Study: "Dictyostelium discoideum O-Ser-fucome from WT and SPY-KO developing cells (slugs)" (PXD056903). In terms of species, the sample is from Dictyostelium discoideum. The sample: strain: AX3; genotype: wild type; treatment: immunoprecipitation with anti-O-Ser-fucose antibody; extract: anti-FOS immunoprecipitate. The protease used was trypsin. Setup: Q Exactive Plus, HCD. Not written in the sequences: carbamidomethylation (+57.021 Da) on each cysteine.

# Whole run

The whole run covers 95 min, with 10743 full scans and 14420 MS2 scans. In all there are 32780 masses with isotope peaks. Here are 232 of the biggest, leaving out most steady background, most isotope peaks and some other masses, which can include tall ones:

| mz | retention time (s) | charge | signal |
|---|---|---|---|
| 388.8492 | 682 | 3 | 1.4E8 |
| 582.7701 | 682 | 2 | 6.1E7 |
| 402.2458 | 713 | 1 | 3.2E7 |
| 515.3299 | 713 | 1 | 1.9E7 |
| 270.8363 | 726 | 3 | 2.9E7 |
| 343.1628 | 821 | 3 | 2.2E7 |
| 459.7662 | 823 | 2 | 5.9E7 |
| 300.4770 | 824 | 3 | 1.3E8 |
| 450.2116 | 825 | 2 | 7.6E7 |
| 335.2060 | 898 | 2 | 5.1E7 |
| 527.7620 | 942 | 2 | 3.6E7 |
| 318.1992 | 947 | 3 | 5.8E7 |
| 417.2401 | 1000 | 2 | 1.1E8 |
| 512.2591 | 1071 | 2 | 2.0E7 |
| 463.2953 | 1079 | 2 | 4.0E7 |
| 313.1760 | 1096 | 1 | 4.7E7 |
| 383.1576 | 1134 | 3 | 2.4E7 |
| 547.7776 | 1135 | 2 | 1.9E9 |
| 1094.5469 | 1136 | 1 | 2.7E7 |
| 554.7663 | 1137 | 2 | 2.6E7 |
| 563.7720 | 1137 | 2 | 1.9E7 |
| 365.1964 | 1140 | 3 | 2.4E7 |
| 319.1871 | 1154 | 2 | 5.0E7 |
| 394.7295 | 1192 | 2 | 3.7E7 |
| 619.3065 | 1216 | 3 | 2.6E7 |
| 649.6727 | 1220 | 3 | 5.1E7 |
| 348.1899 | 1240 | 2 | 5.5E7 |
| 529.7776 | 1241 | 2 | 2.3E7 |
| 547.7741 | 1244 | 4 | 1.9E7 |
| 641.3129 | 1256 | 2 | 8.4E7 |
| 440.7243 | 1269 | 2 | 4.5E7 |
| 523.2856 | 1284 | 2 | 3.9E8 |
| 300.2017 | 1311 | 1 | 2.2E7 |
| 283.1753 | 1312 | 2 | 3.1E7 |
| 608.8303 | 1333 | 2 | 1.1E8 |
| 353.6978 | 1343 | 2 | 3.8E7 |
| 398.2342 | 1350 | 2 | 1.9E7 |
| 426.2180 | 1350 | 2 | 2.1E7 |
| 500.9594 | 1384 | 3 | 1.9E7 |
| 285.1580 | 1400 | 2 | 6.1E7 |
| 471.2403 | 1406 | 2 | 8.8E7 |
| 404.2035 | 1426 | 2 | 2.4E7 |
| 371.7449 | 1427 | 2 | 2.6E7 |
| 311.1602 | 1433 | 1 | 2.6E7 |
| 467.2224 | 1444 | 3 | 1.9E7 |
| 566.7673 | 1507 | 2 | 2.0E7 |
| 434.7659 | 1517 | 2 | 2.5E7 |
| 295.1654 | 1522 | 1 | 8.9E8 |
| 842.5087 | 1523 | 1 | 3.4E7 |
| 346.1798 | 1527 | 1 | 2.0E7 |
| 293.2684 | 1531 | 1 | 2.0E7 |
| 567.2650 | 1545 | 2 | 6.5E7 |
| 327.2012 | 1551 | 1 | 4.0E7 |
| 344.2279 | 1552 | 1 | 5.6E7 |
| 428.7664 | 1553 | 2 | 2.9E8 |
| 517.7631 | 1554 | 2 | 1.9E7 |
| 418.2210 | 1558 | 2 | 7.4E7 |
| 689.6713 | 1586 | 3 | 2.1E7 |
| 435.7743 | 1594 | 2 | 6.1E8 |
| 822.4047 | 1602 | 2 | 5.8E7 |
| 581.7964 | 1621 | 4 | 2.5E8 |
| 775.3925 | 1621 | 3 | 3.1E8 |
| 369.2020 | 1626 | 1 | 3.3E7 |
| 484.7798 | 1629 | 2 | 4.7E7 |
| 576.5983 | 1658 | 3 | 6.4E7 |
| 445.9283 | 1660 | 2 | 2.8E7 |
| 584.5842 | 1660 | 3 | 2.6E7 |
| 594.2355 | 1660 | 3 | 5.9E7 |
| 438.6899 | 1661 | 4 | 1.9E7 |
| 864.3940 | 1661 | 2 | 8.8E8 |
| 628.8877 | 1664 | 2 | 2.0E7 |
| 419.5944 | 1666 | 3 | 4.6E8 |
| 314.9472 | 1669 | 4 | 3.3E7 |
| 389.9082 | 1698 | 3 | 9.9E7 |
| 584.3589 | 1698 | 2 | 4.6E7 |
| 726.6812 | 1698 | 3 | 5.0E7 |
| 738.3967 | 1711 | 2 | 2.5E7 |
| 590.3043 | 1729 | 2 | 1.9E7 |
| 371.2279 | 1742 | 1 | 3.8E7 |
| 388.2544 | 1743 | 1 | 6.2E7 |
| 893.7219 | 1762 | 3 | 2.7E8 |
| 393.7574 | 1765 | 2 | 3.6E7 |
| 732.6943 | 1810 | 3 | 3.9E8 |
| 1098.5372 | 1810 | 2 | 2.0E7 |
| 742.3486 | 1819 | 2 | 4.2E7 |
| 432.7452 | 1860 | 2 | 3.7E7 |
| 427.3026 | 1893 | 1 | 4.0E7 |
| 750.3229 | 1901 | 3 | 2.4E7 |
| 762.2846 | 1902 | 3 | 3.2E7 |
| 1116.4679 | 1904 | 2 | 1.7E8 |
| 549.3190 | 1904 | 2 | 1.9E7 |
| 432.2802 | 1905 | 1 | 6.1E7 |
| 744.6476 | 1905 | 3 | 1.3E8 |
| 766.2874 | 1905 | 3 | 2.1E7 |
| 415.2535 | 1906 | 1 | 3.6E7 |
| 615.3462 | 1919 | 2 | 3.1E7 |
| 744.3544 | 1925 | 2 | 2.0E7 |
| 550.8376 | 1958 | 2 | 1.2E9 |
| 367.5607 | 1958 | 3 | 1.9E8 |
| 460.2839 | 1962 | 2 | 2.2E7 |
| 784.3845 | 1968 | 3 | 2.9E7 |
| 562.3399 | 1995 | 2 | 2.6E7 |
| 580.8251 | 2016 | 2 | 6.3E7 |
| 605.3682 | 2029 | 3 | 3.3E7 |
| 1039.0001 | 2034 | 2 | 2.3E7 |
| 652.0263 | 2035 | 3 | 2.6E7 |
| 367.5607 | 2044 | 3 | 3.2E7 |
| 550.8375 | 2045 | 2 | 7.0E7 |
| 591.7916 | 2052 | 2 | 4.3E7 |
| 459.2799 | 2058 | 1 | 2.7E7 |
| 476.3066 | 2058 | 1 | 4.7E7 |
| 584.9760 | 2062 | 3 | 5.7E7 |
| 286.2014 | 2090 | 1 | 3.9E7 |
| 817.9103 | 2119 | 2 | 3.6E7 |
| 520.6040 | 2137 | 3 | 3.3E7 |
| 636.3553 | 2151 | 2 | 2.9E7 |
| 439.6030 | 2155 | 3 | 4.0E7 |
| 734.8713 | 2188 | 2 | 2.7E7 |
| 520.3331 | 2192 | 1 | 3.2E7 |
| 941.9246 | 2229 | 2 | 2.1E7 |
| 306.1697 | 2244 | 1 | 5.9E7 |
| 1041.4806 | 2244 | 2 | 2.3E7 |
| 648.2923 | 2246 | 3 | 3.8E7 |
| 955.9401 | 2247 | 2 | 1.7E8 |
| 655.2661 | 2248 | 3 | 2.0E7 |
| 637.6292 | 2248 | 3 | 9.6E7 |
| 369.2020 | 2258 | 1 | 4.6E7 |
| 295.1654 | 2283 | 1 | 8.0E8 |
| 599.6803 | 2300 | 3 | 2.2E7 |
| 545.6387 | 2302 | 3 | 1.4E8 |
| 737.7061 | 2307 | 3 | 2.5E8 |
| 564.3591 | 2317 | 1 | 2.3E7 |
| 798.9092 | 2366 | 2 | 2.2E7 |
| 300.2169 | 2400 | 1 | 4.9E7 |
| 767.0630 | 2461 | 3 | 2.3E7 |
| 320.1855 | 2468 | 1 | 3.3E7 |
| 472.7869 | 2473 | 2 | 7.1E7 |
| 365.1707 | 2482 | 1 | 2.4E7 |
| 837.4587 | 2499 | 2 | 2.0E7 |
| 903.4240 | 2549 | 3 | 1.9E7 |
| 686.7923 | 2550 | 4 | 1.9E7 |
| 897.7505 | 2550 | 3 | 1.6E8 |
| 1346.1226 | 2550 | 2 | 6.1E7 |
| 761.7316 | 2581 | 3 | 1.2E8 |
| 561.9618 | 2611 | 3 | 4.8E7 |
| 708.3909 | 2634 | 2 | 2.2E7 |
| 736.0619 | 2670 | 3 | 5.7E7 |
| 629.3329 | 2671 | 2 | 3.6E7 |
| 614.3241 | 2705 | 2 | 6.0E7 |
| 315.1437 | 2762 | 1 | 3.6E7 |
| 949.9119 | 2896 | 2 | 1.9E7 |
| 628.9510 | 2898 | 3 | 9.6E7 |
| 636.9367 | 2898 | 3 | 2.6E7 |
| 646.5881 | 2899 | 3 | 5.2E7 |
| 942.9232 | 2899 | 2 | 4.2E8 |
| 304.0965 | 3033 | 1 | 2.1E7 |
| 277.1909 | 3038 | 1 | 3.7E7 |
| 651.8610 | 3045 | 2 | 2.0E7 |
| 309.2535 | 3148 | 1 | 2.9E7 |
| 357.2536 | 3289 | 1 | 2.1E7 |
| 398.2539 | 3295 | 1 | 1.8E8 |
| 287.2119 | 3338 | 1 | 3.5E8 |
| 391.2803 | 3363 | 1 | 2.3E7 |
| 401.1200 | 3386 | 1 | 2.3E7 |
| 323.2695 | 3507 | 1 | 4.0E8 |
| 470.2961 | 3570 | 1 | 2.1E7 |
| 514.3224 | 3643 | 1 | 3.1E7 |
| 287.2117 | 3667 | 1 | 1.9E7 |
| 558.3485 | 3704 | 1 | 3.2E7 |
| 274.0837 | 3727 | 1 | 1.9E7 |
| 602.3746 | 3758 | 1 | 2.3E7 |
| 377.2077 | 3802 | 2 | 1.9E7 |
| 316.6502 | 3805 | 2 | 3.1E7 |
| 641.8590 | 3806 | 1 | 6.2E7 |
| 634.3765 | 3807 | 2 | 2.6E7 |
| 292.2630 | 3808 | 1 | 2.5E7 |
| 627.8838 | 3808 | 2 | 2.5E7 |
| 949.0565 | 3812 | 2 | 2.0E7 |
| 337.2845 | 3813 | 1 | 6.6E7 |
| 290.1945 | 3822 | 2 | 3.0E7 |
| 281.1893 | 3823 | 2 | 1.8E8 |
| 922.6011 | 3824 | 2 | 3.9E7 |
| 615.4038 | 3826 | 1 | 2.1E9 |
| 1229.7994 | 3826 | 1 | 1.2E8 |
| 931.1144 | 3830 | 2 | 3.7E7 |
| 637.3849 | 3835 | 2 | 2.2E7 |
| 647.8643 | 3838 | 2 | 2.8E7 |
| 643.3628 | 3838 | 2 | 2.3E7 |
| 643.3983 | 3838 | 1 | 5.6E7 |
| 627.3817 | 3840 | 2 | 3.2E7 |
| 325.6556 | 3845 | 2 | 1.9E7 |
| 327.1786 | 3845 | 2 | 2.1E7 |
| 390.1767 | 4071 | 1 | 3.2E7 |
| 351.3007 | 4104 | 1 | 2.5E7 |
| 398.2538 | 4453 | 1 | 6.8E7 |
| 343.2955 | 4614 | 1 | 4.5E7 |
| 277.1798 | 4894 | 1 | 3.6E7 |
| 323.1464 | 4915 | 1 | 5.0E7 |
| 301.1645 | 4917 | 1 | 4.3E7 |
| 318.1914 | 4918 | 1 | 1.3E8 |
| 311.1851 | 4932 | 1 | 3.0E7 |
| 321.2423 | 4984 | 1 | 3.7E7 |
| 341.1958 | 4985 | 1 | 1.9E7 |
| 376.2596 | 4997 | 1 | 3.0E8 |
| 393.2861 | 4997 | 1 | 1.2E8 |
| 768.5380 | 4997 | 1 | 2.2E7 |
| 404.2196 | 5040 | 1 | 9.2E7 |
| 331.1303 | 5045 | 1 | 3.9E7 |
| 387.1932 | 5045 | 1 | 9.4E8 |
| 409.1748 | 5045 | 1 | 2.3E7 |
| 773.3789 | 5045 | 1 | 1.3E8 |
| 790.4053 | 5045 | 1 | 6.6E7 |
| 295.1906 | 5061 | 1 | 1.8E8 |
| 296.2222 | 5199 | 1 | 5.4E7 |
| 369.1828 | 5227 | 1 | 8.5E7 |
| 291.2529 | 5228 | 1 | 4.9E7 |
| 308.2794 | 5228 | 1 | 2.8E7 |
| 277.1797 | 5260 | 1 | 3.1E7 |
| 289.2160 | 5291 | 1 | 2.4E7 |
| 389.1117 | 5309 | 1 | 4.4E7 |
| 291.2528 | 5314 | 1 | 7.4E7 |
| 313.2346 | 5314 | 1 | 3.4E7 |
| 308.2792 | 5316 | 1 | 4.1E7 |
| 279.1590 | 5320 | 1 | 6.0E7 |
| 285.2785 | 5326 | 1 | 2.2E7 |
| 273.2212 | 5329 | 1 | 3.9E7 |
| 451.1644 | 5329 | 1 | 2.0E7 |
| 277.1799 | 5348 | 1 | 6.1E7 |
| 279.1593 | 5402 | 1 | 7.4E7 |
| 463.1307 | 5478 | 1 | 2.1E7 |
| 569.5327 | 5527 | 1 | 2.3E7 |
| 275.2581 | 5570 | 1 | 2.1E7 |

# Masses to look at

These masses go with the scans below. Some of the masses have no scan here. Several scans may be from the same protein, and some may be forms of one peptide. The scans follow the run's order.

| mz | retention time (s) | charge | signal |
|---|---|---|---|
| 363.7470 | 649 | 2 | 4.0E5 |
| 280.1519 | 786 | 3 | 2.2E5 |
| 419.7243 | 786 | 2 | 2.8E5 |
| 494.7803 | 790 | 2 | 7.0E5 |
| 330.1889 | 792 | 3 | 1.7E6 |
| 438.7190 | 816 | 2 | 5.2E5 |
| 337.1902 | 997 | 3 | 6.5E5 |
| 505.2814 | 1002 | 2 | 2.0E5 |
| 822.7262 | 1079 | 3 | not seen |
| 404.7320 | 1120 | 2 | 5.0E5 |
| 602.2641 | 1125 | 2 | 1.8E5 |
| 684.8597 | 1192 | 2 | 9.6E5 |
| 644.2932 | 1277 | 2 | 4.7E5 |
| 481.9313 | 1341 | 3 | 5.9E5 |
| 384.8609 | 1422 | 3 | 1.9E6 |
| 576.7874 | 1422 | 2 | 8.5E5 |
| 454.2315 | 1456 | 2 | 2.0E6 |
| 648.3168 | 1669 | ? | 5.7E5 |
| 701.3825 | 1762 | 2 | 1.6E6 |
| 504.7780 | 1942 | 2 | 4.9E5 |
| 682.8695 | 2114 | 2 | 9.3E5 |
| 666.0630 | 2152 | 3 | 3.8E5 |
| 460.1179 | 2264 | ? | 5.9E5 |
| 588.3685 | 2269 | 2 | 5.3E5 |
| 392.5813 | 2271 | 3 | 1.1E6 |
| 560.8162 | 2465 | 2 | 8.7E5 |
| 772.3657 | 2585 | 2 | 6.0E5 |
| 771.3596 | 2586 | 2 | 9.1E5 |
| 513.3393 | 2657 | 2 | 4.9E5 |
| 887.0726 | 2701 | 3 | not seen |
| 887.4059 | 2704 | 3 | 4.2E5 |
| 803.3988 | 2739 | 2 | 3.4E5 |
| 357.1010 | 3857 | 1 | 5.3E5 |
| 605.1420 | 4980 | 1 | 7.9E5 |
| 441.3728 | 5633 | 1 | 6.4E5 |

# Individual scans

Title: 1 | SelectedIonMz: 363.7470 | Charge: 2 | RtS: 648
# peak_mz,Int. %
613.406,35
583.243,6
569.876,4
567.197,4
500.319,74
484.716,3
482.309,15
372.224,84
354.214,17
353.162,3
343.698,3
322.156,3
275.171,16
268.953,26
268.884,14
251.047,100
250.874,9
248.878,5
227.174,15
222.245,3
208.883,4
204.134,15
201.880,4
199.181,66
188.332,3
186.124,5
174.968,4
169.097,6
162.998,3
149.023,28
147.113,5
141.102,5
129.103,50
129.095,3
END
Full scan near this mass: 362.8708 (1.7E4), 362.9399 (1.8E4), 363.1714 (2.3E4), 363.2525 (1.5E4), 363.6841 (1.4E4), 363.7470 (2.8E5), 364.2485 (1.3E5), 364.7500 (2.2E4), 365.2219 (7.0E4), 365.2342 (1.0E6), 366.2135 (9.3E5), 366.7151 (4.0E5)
Candidate peptides: {"IIKPAGK": "confident"}
Fragment assignments: 129.10 (y1-H2O); 141.10 (internal PA-CO); 147.11 (y1); 169.10 (internal PA); 186.12 (y2-H2O); 199.18 (a2); 204.13 (y2); 227.17 (b2); 275.17 (y3); 354.21 (y4-H2O); 372.22 (y4); 500.32 (y5); 613.41 (y6)

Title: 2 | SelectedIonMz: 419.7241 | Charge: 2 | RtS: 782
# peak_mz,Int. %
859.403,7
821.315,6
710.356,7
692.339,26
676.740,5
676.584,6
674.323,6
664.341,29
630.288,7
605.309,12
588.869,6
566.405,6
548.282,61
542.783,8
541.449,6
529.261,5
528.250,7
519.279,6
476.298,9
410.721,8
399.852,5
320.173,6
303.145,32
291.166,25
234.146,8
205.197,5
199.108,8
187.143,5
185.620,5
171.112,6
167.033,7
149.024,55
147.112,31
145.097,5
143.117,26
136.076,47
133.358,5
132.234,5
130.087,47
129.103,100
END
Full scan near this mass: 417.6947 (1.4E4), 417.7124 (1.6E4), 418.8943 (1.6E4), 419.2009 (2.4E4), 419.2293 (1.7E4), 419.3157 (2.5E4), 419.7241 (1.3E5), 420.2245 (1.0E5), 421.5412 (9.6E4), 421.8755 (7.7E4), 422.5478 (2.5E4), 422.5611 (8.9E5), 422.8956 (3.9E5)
Candidate peptides: {"YRLDGSK": "confident"}
Fragment assignments: 129.10 (y1-H2O); 130.09 (y1-NH3); 136.08 (imm. Y); 147.11 (y1); 234.15 (y2); 291.17 (y3); 303.15 (b2-NH3); 320.17 (b2); 410.72 (p-H2O²⁺); 519.28 (y5); 548.28 (b4); 605.31 (b5); 664.34 (a6); 674.32 (b6-H2O); 692.34 (b6)

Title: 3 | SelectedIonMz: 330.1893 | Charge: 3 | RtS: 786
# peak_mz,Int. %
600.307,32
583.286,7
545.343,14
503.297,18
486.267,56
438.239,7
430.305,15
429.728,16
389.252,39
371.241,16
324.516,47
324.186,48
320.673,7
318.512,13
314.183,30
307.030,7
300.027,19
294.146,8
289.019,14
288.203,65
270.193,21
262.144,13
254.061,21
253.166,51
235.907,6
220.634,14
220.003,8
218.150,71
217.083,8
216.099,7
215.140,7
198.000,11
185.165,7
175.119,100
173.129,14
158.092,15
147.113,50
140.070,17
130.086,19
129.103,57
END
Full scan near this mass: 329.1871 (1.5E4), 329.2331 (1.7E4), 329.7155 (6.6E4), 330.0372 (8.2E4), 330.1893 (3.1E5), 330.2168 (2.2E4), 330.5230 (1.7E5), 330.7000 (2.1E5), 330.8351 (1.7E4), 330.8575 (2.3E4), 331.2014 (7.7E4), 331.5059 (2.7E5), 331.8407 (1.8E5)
Candidate peptides: {"LRTDNTIR": "confident"}
Fragment assignments: 158.09 (y1-NH3); 175.12 (y1); 215.14 (internal TI); 216.10 (internal NT); 217.08 (internal TD); 253.17 (b2-NH3); 270.19 (b2); 288.20 (y2); 324.19 (p-H2O³⁺); 324.52 (p-NH3³⁺); 371.24 (b3); 389.25 (y3); 429.73 (y7-NH3²⁺); 438.24 (y7²⁺); 486.27 (b4); 503.30 (y4); 583.29 (b5-NH3); 600.31 (b5)

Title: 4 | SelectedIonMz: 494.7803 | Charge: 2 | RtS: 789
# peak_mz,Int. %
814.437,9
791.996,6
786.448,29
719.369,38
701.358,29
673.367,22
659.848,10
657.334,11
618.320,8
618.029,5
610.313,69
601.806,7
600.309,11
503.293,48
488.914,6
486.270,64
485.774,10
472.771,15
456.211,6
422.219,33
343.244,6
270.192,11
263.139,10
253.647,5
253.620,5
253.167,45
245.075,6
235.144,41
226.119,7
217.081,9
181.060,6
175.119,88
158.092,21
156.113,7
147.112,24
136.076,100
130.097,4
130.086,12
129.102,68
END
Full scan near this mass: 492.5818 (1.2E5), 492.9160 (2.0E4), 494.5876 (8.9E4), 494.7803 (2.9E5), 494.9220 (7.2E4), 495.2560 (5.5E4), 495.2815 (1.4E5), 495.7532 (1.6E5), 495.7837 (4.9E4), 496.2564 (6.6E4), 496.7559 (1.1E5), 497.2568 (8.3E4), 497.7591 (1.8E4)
The same neutral mass as scan 3, at another charge and at about the same time. The peaks in common include that scan's b2, b4, b5, y1 and y4.
Candidate peptides: {"LRTDNTIR": "confident"}
Fragment assignments: 158.09 (y1-NH3); 175.12 (y1); 217.08 (internal TD); 253.17 (b2-NH3); 270.19 (b2); 343.24 (a3); 485.77 (p-H2O²⁺); 486.27 (b4); 503.29 (y4); 600.31 (b5); 618.32 (y5); 673.37 (a6); 701.36 (b6); 719.37 (y6); 786.45 (a7); 814.44 (b7)

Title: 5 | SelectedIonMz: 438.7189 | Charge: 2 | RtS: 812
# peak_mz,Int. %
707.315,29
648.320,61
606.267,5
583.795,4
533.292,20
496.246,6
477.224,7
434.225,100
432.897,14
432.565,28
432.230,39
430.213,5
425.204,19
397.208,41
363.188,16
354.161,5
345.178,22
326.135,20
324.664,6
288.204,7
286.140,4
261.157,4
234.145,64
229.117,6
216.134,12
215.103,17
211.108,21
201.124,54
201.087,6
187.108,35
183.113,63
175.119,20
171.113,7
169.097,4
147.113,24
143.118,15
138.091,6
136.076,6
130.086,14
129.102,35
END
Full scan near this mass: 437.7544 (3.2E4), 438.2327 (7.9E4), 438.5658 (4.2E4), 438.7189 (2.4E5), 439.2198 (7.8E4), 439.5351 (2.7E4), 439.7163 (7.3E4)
Candidate peptides: {"EVDVAESK": "confident"}
Fragment assignments: 129.10 (y1-H2O); 130.09 (y1-NH3); 143.12 (internal VA-CO); 147.11 (y1); 171.11 (internal VA); 187.11 (internal VD-CO); 201.09 (internal AE); 201.12 (a2); 211.11 (b2-H2O); 215.10 (internal VD); 216.13 (y2-H2O); 229.12 (b2); 234.15 (y2); 286.14 (internal DVA); 324.66 (y6²⁺); 326.14 (b3-H2O); 345.18 (y3-H2O); 363.19 (y3); 425.20 (b4-H2O); 434.23 (y4); 496.25 (b5-H2O); 533.29 (y5); 648.32 (y6)

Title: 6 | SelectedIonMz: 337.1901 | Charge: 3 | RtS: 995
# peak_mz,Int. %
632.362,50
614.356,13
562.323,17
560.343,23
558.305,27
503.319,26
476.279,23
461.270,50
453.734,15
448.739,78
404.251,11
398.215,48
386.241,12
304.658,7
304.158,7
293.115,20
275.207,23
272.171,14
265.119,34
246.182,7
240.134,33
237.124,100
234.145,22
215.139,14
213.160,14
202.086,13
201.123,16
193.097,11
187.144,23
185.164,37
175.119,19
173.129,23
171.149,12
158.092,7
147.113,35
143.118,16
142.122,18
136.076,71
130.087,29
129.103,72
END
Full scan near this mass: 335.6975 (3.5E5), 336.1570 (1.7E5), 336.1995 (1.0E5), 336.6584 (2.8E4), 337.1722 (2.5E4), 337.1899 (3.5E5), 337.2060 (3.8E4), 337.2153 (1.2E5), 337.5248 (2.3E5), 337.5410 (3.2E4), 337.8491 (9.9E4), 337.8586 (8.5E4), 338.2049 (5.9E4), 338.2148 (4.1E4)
Candidate peptides: {"LTYEVEKK": "confident"}
Fragment assignments: 129.10 (y1-H2O); 130.09 (y1-NH3); 136.08 (imm. Y); 147.11 (y1); 187.14 (a2); 215.14 (b2); 275.21 (y2); 386.24 (y3-H2O); 398.22 (y6²⁺); 404.25 (y3); 448.74 (y7²⁺); 503.32 (y4); 614.36 (y5-H2O); 632.36 (y5)

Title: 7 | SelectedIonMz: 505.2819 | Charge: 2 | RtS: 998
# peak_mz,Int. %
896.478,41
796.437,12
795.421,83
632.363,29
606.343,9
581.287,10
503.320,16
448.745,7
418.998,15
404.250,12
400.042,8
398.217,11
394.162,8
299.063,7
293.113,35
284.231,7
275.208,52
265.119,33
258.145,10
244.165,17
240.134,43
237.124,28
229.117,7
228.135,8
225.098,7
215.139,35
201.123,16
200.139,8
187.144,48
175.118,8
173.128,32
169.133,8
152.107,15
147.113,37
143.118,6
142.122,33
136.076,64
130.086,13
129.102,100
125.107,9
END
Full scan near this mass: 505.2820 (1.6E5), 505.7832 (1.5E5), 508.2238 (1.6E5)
The same neutral mass as scan 6, in a different charge state and at about the same time. Recurring here: that scan's b2, y1, y2, y3, y4, y5, y6²⁺ and y7²⁺.
Candidate peptides: {"LTYEVEKK": "confident"}
Fragment assignments: 129.10 (y1-H2O); 130.09 (y1-NH3); 136.08 (imm. Y); 147.11 (y1); 187.14 (a2); 201.12 (internal EV-CO); 215.14 (b2); 229.12 (internal EV); 237.12 (internal TY-CO); 240.13 (internal EK-H2O); 258.15 (internal EK); 265.12 (internal TY); 275.21 (y2); 293.11 (internal YE); 394.16 (internal TYE); 398.22 (y6²⁺); 404.25 (y3); 448.75 (y7²⁺); 503.32 (y4); 632.36 (y5); 795.42 (y6); 896.48 (y7)

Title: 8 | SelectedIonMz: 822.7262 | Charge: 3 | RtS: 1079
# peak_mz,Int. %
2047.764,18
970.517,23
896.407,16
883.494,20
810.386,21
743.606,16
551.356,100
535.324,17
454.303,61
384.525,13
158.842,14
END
Candidate peptides: {"SHNTTTTTTTTSSSSSSSSAPPPLK selected as M+1": "tentative"}
Fragment assignments: 454.30 (y4); 551.36 (y5); 883.49 (y9); 970.52 (y10)

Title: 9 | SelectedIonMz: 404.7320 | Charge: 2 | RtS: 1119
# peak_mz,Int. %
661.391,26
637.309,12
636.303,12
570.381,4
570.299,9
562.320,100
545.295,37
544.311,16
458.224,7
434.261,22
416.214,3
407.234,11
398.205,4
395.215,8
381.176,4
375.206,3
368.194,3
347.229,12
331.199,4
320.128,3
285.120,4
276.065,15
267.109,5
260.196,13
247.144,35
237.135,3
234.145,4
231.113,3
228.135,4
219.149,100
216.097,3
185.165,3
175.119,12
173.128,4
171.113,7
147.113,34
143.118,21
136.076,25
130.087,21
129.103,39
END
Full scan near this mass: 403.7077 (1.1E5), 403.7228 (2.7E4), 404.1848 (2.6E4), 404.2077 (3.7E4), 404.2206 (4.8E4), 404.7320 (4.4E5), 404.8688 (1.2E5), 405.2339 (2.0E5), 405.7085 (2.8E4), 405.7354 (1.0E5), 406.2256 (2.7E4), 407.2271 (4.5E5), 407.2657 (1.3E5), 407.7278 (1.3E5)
Candidate peptides: {"FVQSSLK": "confident"}
Fragment assignments: 129.10 (y1-H2O); 130.09 (y1-NH3); 147.11 (y1); 216.10 (internal QS); 219.15 (a2); 228.14 (internal VQ); 247.14 (b2); 260.20 (y2); 331.20 (y6²⁺); 347.23 (y3); 375.21 (b3); 416.21 (internal QSSL); 434.26 (y4); 544.31 (y5-H2O); 545.30 (y5-NH3); 562.32 (y5); 661.39 (y6)

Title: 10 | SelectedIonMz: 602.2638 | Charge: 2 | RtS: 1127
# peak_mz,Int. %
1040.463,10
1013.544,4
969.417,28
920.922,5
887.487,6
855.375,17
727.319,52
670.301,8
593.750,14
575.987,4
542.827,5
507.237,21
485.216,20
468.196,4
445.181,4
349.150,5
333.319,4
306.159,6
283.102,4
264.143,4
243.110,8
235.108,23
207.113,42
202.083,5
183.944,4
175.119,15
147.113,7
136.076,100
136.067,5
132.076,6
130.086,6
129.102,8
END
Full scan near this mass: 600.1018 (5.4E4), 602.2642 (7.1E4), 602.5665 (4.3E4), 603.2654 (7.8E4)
Candidate peptides: {"YANQGYNSMR": "confident"}
Fragment assignments: 136.08 (imm. Y); 175.12 (y1); 202.08 (internal NS); 207.11 (a2); 235.11 (b2); 243.11 (internal NQ); 306.16 (y2); 349.15 (b3); 485.22 (y8²⁺); 507.24 (y4); 593.75 (p-NH3²⁺); 670.30 (y5); 727.32 (y6); 855.38 (y7); 969.42 (y8); 1040.46 (y9)

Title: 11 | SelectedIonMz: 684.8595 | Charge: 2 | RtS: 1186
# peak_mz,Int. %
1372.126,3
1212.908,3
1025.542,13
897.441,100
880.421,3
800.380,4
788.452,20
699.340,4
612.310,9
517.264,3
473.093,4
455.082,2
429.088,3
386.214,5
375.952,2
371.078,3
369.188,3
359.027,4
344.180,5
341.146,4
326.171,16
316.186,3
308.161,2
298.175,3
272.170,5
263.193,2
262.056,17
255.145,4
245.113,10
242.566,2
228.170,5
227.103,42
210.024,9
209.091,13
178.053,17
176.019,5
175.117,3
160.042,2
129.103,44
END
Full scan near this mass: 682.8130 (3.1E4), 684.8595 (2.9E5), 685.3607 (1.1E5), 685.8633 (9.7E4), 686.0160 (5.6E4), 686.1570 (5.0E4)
Candidate peptides: {"[Acetyl]-TTVKPTSPENPR": "confident"}
Fragment assignments: 175.12 (y1); 227.10 (b2-H2O); 228.17 (internal VK); 245.11 (b2); 255.15 (y2-NH3); 272.17 (y2); 316.19 (a3); 326.17 (b3-H2O); 341.15 (internal PEN); 344.18 (b3); 369.19 (y3-NH3); 386.21 (y3); 612.31 (y5); 699.34 (y6); 800.38 (y7); 880.42 (y8-NH3); 897.44 (y8); 1025.54 (y9)

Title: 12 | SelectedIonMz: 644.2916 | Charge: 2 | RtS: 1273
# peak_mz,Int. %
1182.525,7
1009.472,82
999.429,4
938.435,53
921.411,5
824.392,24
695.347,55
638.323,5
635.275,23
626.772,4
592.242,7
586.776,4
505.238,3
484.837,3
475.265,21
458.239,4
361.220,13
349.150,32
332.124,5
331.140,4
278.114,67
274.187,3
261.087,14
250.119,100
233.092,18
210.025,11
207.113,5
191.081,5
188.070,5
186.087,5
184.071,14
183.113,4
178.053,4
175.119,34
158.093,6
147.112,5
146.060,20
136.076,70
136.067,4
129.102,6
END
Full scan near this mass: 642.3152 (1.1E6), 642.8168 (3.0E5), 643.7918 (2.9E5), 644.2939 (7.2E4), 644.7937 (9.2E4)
Candidate peptides: {"NYANEGYNSVR selected as M+1": "confident"}
Fragment assignments: 136.08 (imm. Y); 158.09 (y1-NH3); 175.12 (y1); 186.09 (internal AN); 250.12 (a2); 261.09 (b2-NH3); 274.19 (y2); 278.11 (b2); 331.14 (b3-H2O); 332.12 (b3-NH3); 349.15 (b3); 361.22 (y3); 458.24 (y4-NH3); 475.27 (y4); 505.24 (y9²⁺); 586.78 (y10²⁺); 592.24 (b5); 635.28 (p-NH3²⁺); 638.32 (y5); 695.35 (y6); 824.39 (y7); 921.41 (y8-NH3); 938.44 (y8); 1009.47 (y9)

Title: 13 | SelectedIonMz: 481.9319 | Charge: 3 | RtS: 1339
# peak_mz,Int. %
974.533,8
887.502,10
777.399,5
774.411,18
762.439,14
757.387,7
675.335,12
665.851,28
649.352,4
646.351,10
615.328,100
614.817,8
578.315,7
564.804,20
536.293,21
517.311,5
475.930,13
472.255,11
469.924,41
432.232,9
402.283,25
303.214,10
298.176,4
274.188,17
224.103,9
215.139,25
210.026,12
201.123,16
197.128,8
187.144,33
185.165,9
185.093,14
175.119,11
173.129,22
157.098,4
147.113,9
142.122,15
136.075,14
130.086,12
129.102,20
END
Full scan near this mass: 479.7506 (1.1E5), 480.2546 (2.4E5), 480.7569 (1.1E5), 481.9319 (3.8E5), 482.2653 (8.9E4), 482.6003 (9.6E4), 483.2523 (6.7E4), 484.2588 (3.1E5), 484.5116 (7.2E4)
Candidate peptides: {"ITTGPSLQEDVRK": "confident"}
Fragment assignments: 129.10 (y1-H2O); 130.09 (y1-NH3); 147.11 (y1); 157.10 (internal PS-CO); 173.13 (internal SL-CO); 185.09 (internal PS); 187.14 (a2); 197.13 (b2-H2O); 201.12 (internal SL); 215.14 (b2); 298.18 (b3-H2O); 303.21 (y2); 402.28 (y3); 475.93 (p-H2O³⁺); 517.31 (y4); 536.29 (y9²⁺); 564.80 (y10²⁺); 615.33 (y11²⁺); 646.35 (y5); 665.85 (y12²⁺); 757.39 (y6-NH3); 774.41 (y6); 887.50 (y7); 974.53 (y8)

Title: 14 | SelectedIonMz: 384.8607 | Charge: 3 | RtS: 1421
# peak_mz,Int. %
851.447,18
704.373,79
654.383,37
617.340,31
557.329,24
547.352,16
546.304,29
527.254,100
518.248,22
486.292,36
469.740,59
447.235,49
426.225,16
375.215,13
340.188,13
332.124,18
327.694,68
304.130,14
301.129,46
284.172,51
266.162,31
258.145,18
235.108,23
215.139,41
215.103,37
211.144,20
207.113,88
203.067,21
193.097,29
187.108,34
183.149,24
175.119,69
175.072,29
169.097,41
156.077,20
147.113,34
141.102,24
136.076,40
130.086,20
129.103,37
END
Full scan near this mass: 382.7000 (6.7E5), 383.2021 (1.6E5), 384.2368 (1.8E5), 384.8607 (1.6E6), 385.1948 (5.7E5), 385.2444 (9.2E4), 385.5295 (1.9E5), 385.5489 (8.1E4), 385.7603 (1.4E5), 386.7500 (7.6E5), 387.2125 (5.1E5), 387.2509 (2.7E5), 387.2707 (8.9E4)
Candidate peptides: {"VDSFSAVYHK": "confident"}
Fragment assignments: 129.10 (y1-H2O); 130.09 (y1-NH3); 136.08 (imm. Y); 147.11 (y1); 175.07 (internal DS-CO); 187.11 (a2); 203.07 (internal DS); 207.11 (internal SF-CO); 215.10 (b2); 235.11 (internal SF); 258.15 (internal SAV); 266.16 (y2-H2O); 284.17 (y2); 301.13 (internal YH); 426.23 (y7²⁺); 447.24 (y3); 469.74 (y8²⁺); 518.25 (y9-H2O²⁺); 527.25 (y9²⁺); 546.30 (y4); 617.34 (y5); 704.37 (y6); 851.45 (y7)

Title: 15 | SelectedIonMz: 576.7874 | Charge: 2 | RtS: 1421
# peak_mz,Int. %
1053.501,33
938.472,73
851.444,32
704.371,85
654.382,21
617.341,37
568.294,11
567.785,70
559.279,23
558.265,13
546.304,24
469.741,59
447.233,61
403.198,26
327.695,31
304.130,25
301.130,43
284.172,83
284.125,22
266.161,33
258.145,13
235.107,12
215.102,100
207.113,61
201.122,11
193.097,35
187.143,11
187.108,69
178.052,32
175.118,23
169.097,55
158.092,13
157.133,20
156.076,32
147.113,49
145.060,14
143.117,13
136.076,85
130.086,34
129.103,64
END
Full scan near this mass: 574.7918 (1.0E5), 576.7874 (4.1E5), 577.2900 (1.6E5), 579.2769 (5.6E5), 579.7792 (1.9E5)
Same neutral mass as scan 14, in a different charge state and at about the same time. Recurring here: that scan's y1, y2, y3, y4, y5, y6, y7 and y8²⁺.
Candidate peptides: {"VDSFSAVYHK": "confident"}
Fragment assignments: 129.10 (y1-H2O); 130.09 (y1-NH3); 136.08 (imm. Y); 147.11 (y1); 187.11 (a2); 207.11 (internal SF-CO); 215.10 (b2); 235.11 (internal SF); 258.15 (internal SAV); 266.16 (y2-H2O); 284.13 (b3-H2O); 284.17 (y2); 301.13 (internal YH); 447.23 (y3); 469.74 (y8²⁺); 546.30 (y4); 567.79 (p-H2O²⁺); 617.34 (y5); 704.37 (y6); 851.44 (y7); 938.47 (y8); 1053.50 (y9)

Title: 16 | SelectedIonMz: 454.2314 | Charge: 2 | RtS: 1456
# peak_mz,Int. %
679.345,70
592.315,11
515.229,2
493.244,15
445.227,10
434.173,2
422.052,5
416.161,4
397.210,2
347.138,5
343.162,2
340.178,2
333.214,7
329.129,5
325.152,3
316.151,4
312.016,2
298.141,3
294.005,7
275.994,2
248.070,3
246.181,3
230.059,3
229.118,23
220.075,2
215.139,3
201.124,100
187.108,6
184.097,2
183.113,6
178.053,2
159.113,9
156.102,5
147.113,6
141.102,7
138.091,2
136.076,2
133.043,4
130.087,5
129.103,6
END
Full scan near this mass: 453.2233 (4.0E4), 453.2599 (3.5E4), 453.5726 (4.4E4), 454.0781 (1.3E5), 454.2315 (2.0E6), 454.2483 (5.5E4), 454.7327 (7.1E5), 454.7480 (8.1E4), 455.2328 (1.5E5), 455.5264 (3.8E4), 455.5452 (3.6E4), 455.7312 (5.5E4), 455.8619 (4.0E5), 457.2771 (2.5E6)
Candidate peptides: {"DLSVCSVK": "confident"}
Fragment assignments: 129.10 (y1-H2O); 130.09 (y1-NH3); 133.04 (imm. C(cam)); 147.11 (y1); 159.11 (internal SV-CO); 187.11 (internal SV); 201.12 (a2); 220.08 (internal CS-CO); 229.12 (b2); 230.06 (internal CS-H2O); 246.18 (y2); 248.07 (internal CS); 298.14 (b3-H2O); 316.15 (b3); 329.13 (internal SVC-H2O); 333.21 (y3); 340.18 (y6²⁺); 347.14 (internal SVC); 397.21 (b4-H2O); 434.17 (internal SVCS); 445.23 (p-H2O²⁺); 493.24 (y4); 592.32 (y5); 679.35 (y6)

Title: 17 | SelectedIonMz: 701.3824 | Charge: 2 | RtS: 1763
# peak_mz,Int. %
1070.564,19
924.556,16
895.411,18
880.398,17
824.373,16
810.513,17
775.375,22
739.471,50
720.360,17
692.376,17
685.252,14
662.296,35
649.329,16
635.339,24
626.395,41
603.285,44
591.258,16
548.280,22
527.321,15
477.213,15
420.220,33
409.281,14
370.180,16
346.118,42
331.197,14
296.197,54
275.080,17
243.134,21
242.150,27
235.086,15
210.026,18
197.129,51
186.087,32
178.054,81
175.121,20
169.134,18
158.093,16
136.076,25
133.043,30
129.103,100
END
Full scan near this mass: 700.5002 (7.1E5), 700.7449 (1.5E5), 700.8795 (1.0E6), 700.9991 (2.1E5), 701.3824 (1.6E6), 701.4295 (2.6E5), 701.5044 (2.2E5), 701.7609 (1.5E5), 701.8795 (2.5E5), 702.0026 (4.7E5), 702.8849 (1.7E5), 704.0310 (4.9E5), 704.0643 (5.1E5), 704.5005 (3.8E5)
Candidate peptides: {"TTKPVVIANCGQL selected as M+1": "confident"}
Fragment assignments: 133.04 (imm. C(cam)); 242.15 (y2-H2O); 243.13 (y2-NH3); 296.20 (internal PVV); 331.20 (b3); 346.12 (internal ANC); 409.28 (internal PVVI); 477.21 (y4); 527.32 (b5); 591.26 (y5); 626.40 (b6); 635.34 (b12²⁺); 662.30 (y6); 692.38 (p-NH3²⁺); 739.47 (b7); 775.38 (y7); 810.51 (b8); 924.56 (b9); 1070.56 (y10)

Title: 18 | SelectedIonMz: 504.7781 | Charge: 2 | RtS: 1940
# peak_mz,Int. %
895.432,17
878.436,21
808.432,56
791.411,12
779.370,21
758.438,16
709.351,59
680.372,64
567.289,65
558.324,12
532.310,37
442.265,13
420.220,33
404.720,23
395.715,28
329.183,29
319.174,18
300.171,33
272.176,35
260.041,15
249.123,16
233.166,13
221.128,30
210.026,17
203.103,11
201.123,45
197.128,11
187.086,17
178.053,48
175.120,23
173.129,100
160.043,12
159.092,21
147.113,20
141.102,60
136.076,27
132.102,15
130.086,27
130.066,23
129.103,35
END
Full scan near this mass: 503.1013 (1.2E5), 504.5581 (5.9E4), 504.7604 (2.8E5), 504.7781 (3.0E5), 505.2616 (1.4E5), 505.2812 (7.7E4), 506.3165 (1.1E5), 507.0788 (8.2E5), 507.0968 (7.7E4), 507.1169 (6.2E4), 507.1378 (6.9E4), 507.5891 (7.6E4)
Candidate peptides: {"SLQLFTGSR": "confident"}
Fragment assignments: 173.13 (a2); 175.12 (y1); 201.12 (b2); 221.13 (internal FT-CO); 249.12 (internal FT); 319.17 (y3); 329.18 (b3); 395.72 (y7-H2O²⁺); 404.72 (y7²⁺); 420.22 (y4); 442.27 (b4); 567.29 (y5); 680.37 (y6); 791.41 (y7-NH3); 808.43 (y7)

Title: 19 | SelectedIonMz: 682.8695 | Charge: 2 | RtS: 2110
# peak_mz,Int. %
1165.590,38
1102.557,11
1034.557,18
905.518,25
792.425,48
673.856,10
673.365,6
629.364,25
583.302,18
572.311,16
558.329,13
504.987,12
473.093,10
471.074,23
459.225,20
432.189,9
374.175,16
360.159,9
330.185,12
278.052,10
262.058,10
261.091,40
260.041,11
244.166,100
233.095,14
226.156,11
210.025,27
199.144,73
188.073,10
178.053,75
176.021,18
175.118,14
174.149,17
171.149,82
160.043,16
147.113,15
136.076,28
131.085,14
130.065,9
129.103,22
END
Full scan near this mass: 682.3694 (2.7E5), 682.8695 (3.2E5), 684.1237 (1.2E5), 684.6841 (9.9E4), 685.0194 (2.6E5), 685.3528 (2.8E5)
Candidate peptides: {"VVMELYANTVPK selected as M+1": "confident"}
Fragment assignments: 129.10 (y1-H2O); 136.08 (imm. Y); 147.11 (y1); 171.15 (a2); 199.14 (b2); 226.16 (y2-H2O); 233.10 (internal ME-CO); 244.17 (y2); 261.09 (internal ME); 330.19 (b3); 360.16 (internal VME); 374.18 (internal MEL); 459.23 (b4); 558.33 (y5); 572.31 (b5); 583.30 (y10²⁺); 629.36 (y6); 673.37 (p-H2O²⁺); 673.86 (p-NH3²⁺); 792.43 (y7); 905.52 (y8); 1034.56 (y9); 1102.56 (b10-H2O); 1165.59 (y10)

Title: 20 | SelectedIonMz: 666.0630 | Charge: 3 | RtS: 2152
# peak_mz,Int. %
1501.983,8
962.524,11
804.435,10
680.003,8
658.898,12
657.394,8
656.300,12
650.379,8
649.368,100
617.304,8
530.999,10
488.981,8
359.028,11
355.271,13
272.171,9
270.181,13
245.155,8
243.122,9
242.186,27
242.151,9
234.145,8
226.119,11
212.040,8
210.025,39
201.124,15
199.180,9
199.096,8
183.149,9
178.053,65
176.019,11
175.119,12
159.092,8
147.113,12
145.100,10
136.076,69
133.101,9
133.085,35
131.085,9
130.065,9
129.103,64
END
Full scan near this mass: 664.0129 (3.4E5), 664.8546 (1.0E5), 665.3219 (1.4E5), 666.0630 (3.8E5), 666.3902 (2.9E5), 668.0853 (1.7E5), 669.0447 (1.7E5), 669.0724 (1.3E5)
Candidate peptides: no reliable match

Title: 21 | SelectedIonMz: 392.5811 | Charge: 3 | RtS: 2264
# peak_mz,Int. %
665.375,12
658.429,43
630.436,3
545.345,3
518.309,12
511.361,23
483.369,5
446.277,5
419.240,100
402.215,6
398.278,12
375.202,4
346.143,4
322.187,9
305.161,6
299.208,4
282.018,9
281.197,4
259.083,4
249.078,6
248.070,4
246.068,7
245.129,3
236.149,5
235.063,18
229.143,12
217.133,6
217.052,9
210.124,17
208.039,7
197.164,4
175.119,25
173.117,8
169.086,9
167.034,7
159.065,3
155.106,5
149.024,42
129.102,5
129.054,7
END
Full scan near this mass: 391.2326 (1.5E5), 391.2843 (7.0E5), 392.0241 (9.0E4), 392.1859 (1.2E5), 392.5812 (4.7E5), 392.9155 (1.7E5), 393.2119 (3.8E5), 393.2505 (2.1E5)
Candidate peptides: {"KAVVIFVPFR": "confident"}
Fragment assignments: 175.12 (y1); 210.12 (y3²⁺); 217.13 (internal PF-CO); 245.13 (internal PF); 281.20 (b3-H2O); 299.21 (b3); 305.16 (y2-NH3); 322.19 (y2); 398.28 (b4); 402.22 (y3-NH3); 419.24 (y3); 483.37 (a5); 511.36 (b5); 518.31 (y4); 630.44 (a6); 658.43 (b6); 665.38 (y5)

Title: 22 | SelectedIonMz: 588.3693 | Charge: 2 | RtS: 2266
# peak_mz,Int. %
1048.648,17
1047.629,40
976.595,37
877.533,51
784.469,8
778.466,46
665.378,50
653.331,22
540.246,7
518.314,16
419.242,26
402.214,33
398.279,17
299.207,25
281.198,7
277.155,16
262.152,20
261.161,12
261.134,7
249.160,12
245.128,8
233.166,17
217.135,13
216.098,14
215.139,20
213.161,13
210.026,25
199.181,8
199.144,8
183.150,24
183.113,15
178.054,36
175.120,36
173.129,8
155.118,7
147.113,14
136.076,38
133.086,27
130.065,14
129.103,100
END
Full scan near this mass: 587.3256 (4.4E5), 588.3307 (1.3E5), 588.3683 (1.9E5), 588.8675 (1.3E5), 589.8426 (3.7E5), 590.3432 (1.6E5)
The same neutral mass as scan 21, in a different charge state and at about the same time. The peaks in common include that scan's b3, b4, y1, y3, y4 and y5.
Candidate peptides: {"KAVVIFVPFR": "confident"}
Fragment assignments: 175.12 (y1); 183.11 (b2-NH3); 199.14 (internal VV); 213.16 (internal VI); 217.14 (internal PF-CO); 233.17 (internal IF-CO); 245.13 (internal PF); 261.16 (internal IF); 281.20 (b3-H2O); 299.21 (b3); 398.28 (b4); 402.21 (y3-NH3); 419.24 (y3); 518.31 (y4); 665.38 (y5); 778.47 (y6); 877.53 (y7); 976.60 (y8); 1047.63 (y9)

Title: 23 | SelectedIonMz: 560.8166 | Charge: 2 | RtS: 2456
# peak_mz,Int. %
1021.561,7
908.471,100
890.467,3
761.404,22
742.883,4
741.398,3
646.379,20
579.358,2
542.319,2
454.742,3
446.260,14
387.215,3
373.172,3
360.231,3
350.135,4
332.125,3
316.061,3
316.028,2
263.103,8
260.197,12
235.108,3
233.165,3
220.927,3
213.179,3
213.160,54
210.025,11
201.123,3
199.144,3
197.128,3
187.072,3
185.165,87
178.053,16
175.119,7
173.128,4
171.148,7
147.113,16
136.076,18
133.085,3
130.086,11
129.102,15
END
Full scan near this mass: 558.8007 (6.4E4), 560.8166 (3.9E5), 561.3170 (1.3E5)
Candidate peptides: {"VLFDSLGEIK": "confident"}
Fragment assignments: 129.10 (y1-H2O); 130.09 (y1-NH3); 147.11 (y1); 173.13 (internal SL-CO); 185.17 (a2); 187.07 (internal GE); 201.12 (internal SL); 213.16 (b2); 235.11 (internal FD-CO); 260.20 (y2); 263.10 (internal FD); 332.13 (internal FDS-H2O); 350.14 (internal FDS); 360.23 (b3); 373.17 (internal DSLG); 446.26 (y4); 454.74 (y8²⁺); 542.32 (y5-NH3); 646.38 (y6); 761.40 (y7); 890.47 (y8-H2O); 908.47 (y8); 1021.56 (y9)

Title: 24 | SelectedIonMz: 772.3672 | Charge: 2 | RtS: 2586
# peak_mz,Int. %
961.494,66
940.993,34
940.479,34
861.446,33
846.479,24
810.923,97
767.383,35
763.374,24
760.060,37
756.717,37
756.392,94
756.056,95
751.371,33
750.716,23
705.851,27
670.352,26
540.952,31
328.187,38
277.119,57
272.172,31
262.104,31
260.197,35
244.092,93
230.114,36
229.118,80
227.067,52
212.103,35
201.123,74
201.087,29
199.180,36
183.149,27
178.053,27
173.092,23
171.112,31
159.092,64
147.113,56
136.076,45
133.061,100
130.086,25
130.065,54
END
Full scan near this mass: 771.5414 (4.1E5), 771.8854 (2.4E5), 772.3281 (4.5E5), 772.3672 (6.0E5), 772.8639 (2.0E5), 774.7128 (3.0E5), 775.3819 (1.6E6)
Candidate peptides: {"EVVFEFTQQTAEN selected as M+2": "tentative"}
Fragment assignments: 133.06 (y1); 201.12 (a2); 229.12 (b2); 244.09 (y2-H2O); 262.10 (y2); 328.19 (b3); 751.37 (b6)

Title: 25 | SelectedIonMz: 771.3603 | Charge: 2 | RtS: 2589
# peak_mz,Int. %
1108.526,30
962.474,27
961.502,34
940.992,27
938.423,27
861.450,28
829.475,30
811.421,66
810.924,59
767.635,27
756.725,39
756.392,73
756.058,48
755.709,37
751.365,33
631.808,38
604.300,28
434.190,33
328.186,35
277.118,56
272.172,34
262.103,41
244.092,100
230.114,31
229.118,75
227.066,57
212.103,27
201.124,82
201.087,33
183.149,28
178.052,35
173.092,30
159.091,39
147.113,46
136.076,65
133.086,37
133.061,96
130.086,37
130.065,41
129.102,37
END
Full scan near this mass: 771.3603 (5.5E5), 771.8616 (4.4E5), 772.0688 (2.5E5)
Candidate peptides: {"EVVFEFTQQTAEN": "confident"}
Fragment assignments: 133.06 (y1); 201.12 (a2); 229.12 (b2); 244.09 (y2-H2O); 262.10 (y2); 328.19 (b3); 434.19 (y4); 604.30 (b5); 751.37 (b6); 938.42 (y8); 1108.53 (b9)

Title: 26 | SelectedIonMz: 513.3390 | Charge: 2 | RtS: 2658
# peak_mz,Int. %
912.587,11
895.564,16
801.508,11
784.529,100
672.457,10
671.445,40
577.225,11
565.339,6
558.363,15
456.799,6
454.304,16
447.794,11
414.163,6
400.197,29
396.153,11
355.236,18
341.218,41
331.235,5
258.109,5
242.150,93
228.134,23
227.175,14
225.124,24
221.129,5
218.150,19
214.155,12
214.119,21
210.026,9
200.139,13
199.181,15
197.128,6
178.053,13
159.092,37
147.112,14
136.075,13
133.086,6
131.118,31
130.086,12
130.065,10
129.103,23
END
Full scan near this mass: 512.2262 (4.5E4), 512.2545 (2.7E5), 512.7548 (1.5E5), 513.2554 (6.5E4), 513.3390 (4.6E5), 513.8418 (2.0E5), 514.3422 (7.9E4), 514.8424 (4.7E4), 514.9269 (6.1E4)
Candidate peptides: {"IQLINLLAK": "confident"}
Fragment assignments: 129.10 (y1-H2O); 130.09 (y1-NH3); 147.11 (y1); 199.18 (internal LI-CO); 200.14 (y2-H2O); 214.16 (a2); 218.15 (y2); 225.12 (b2-NH3); 227.18 (internal LI); 228.13 (internal IN); 242.15 (b2); 331.24 (y3); 341.22 (internal LIN); 355.24 (b3); 454.30 (internal LINL); 456.80 (y8²⁺); 558.36 (y5); 565.34 (b5-NH3); 671.45 (y6); 784.53 (y7); 895.56 (y8-NH3); 912.59 (y8)

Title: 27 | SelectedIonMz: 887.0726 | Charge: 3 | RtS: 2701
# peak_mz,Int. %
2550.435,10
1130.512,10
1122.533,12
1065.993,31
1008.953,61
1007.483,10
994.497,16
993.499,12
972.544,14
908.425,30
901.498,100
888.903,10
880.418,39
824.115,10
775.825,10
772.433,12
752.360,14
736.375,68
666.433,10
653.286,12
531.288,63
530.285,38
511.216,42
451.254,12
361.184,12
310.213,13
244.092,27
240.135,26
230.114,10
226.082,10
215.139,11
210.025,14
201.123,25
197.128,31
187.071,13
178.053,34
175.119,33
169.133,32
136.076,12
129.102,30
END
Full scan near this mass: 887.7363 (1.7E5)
Candidate peptides: {"EGVNEIGDDIANTAHDVGDGFANTAR selected as M+1": "fairly confident"}
Fragment assignments: 175.12 (y1); 187.07 (b2); 511.22 (b5-H2O); 736.38 (y7); 908.43 (y9); 1007.48 (y10); 1008.95 (y20²⁺); 1122.53 (y11)

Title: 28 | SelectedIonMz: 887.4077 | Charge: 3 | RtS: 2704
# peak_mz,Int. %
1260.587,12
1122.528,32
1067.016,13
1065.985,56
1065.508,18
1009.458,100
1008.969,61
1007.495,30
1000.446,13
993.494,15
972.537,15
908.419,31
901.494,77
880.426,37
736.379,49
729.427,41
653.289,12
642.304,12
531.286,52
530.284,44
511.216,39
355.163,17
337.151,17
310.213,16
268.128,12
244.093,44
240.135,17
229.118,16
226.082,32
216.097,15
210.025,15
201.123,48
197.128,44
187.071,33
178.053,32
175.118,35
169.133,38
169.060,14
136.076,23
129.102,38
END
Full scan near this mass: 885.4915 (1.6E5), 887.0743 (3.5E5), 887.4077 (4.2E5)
Candidate peptides: {"EGVNEIGDDIANTAHDVGDGFANTAR selected as M+2": "fairly confident"}
Fragment assignments: 169.06 (b2-H2O); 175.12 (y1); 187.07 (b2); 268.13 (b3-H2O); 511.22 (b5-H2O); 642.30 (b6); 736.38 (y7); 908.42 (y9); 1000.45 (y20-NH3²⁺); 1007.50 (y10); 1008.97 (y20²⁺); 1065.51 (y21²⁺); 1122.53 (y11)

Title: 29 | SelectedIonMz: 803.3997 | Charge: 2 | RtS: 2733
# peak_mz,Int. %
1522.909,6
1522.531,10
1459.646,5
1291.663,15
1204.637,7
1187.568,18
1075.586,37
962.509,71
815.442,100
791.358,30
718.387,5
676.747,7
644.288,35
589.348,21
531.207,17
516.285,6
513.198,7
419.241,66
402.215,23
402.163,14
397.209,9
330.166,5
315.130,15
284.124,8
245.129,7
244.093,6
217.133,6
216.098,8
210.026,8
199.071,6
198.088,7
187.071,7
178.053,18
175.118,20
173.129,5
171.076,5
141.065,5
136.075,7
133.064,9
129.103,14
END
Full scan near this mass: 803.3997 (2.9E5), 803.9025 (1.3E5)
Candidate peptides: {"ADQSEIFPEGIPFR": "confident"}
Fragment assignments: 175.12 (y1); 187.07 (b2); 198.09 (internal QS-H2O); 216.10 (internal QS); 217.13 (internal FP-CO); 244.09 (internal DQ); 245.13 (internal FP); 284.12 (internal PEG); 315.13 (b3); 330.17 (internal SEI); 397.21 (internal PEGI); 402.16 (b4); 402.22 (y3-NH3); 419.24 (y3); 513.20 (b5-H2O); 531.21 (b5); 589.35 (y5); 644.29 (b6); 718.39 (y6); 791.36 (b7); 815.44 (y7); 962.51 (y8); 1075.59 (y9); 1187.57 (b11); 1204.64 (y10); 1291.66 (y11)

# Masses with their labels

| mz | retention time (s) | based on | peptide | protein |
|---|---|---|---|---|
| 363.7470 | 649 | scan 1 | IIKPAGK | rps7 |
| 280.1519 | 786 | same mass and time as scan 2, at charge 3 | YRLDGSK | rps7 |
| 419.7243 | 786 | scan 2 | YRLDGSK | rps7 |
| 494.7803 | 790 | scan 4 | LRTDNTIR | rpl39 |
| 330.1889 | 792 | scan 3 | LRTDNTIR | rpl39 |
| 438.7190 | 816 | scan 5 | EVDVAESK | rps7 |
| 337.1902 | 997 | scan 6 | LTYEVEKK | rps7 |
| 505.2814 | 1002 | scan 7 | LTYEVEKK | rps7 |
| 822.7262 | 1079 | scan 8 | SHNTTTTTTTTSSSSSSSSAPPPLK selected as M+1 (uncertain) | RNA-binding region RNP-1 domain-containing protein (Q54NB4), if the peptide is right |
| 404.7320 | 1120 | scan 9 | FVQSSLK | Uncharacterized protein (Q54IY9) |
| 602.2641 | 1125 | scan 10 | YANQGYNSMR | Uncharacterized protein (Q54IY9) |
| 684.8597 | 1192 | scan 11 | [Acetyl]-TTVKPTSPENPR | ppiA |
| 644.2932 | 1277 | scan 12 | NYANEGYNSVR selected as M+1 | Uncharacterized protein (Q54IY9) |
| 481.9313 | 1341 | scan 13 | ITTGPSLQEDVRK | RNA-binding region RNP-1 domain-containing protein (Q54NB4) |
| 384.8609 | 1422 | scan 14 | VDSFSAVYHK | rps7 |
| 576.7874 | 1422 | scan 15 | VDSFSAVYHK | rps7 |
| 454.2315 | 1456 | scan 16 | DLSVCSVK | rps7 |
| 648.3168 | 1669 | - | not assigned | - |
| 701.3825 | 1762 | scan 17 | TTKPVVIANCGQL selected as M+1 | ppiA |
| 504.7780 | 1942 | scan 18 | SLQLFTGSR | RNA-binding region RNP-1 domain-containing protein (Q54NB4) |
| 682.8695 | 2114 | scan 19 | VVMELYANTVPK selected as M+1 | ppiA |
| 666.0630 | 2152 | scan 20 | not assigned | - |
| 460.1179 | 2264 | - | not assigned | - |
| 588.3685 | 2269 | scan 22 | KAVVIFVPFR | rps7 |
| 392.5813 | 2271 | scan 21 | KAVVIFVPFR | rps7 |
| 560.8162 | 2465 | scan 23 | VLFDSLGEIK | RNA-binding region RNP-1 domain-containing protein (Q54NB4) |
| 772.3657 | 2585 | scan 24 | EVVFEFTQQTAEN selected as M+2 (uncertain) | rps7, if the peptide is right |
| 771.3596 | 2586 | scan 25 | EVVFEFTQQTAEN | rps7 |
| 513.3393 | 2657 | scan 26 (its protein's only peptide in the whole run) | IQLINLLAK | PWWP domain-containing protein (Q75JG1) (rests on one peptide) |
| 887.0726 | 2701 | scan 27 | EGVNEIGDDIANTAHDVGDGFANTAR selected as M+1 | Uncharacterized protein (Q54IY9) |
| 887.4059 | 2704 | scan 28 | EGVNEIGDDIANTAHDVGDGFANTAR selected as M+2 | Uncharacterized protein (Q54IY9) |
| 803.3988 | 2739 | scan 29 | ADQSEIFPEGIPFR | Uncharacterized protein (Q54IY9) |
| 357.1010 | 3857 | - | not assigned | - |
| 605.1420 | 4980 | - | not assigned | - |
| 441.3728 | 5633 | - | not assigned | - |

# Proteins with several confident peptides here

- Scans 1, 2, 5, 6, 7, 14, 15, 16, 21, 22 and 25: 8 peptides of Small ribosomal subunit protein eS7 (rps7, Q54I41). These scans cover residues 6-12, 40-65, 77-84, 143-149, 167-176 and 181-193 of its 193 residues. Scan 24 may belong here too.
- Scans 9, 10, 12, 27, 28 and 29: 5 peptides of Uncharacterized protein (DDB_G0288419, Q54IY9). These scans cover residues 210-230, 376-385, 397-407 and 430-455 of its 484 residues.
- Scans 11, 17 and 19: 3 peptides of Peptidyl-prolyl cis-trans isomerase A (ppiA, Q54SM3). These scans cover residues 2-13, 28-39 and 167-179 of its 179 residues.
- Scans 13, 18 and 23: 3 peptides of RNA-binding region RNP-1 domain-containing protein (DDB_G0285361, Q54NB4). These scans cover residues 234-242, 259-268 and 313-325 of its 327 residues. Scan 8 may belong here too.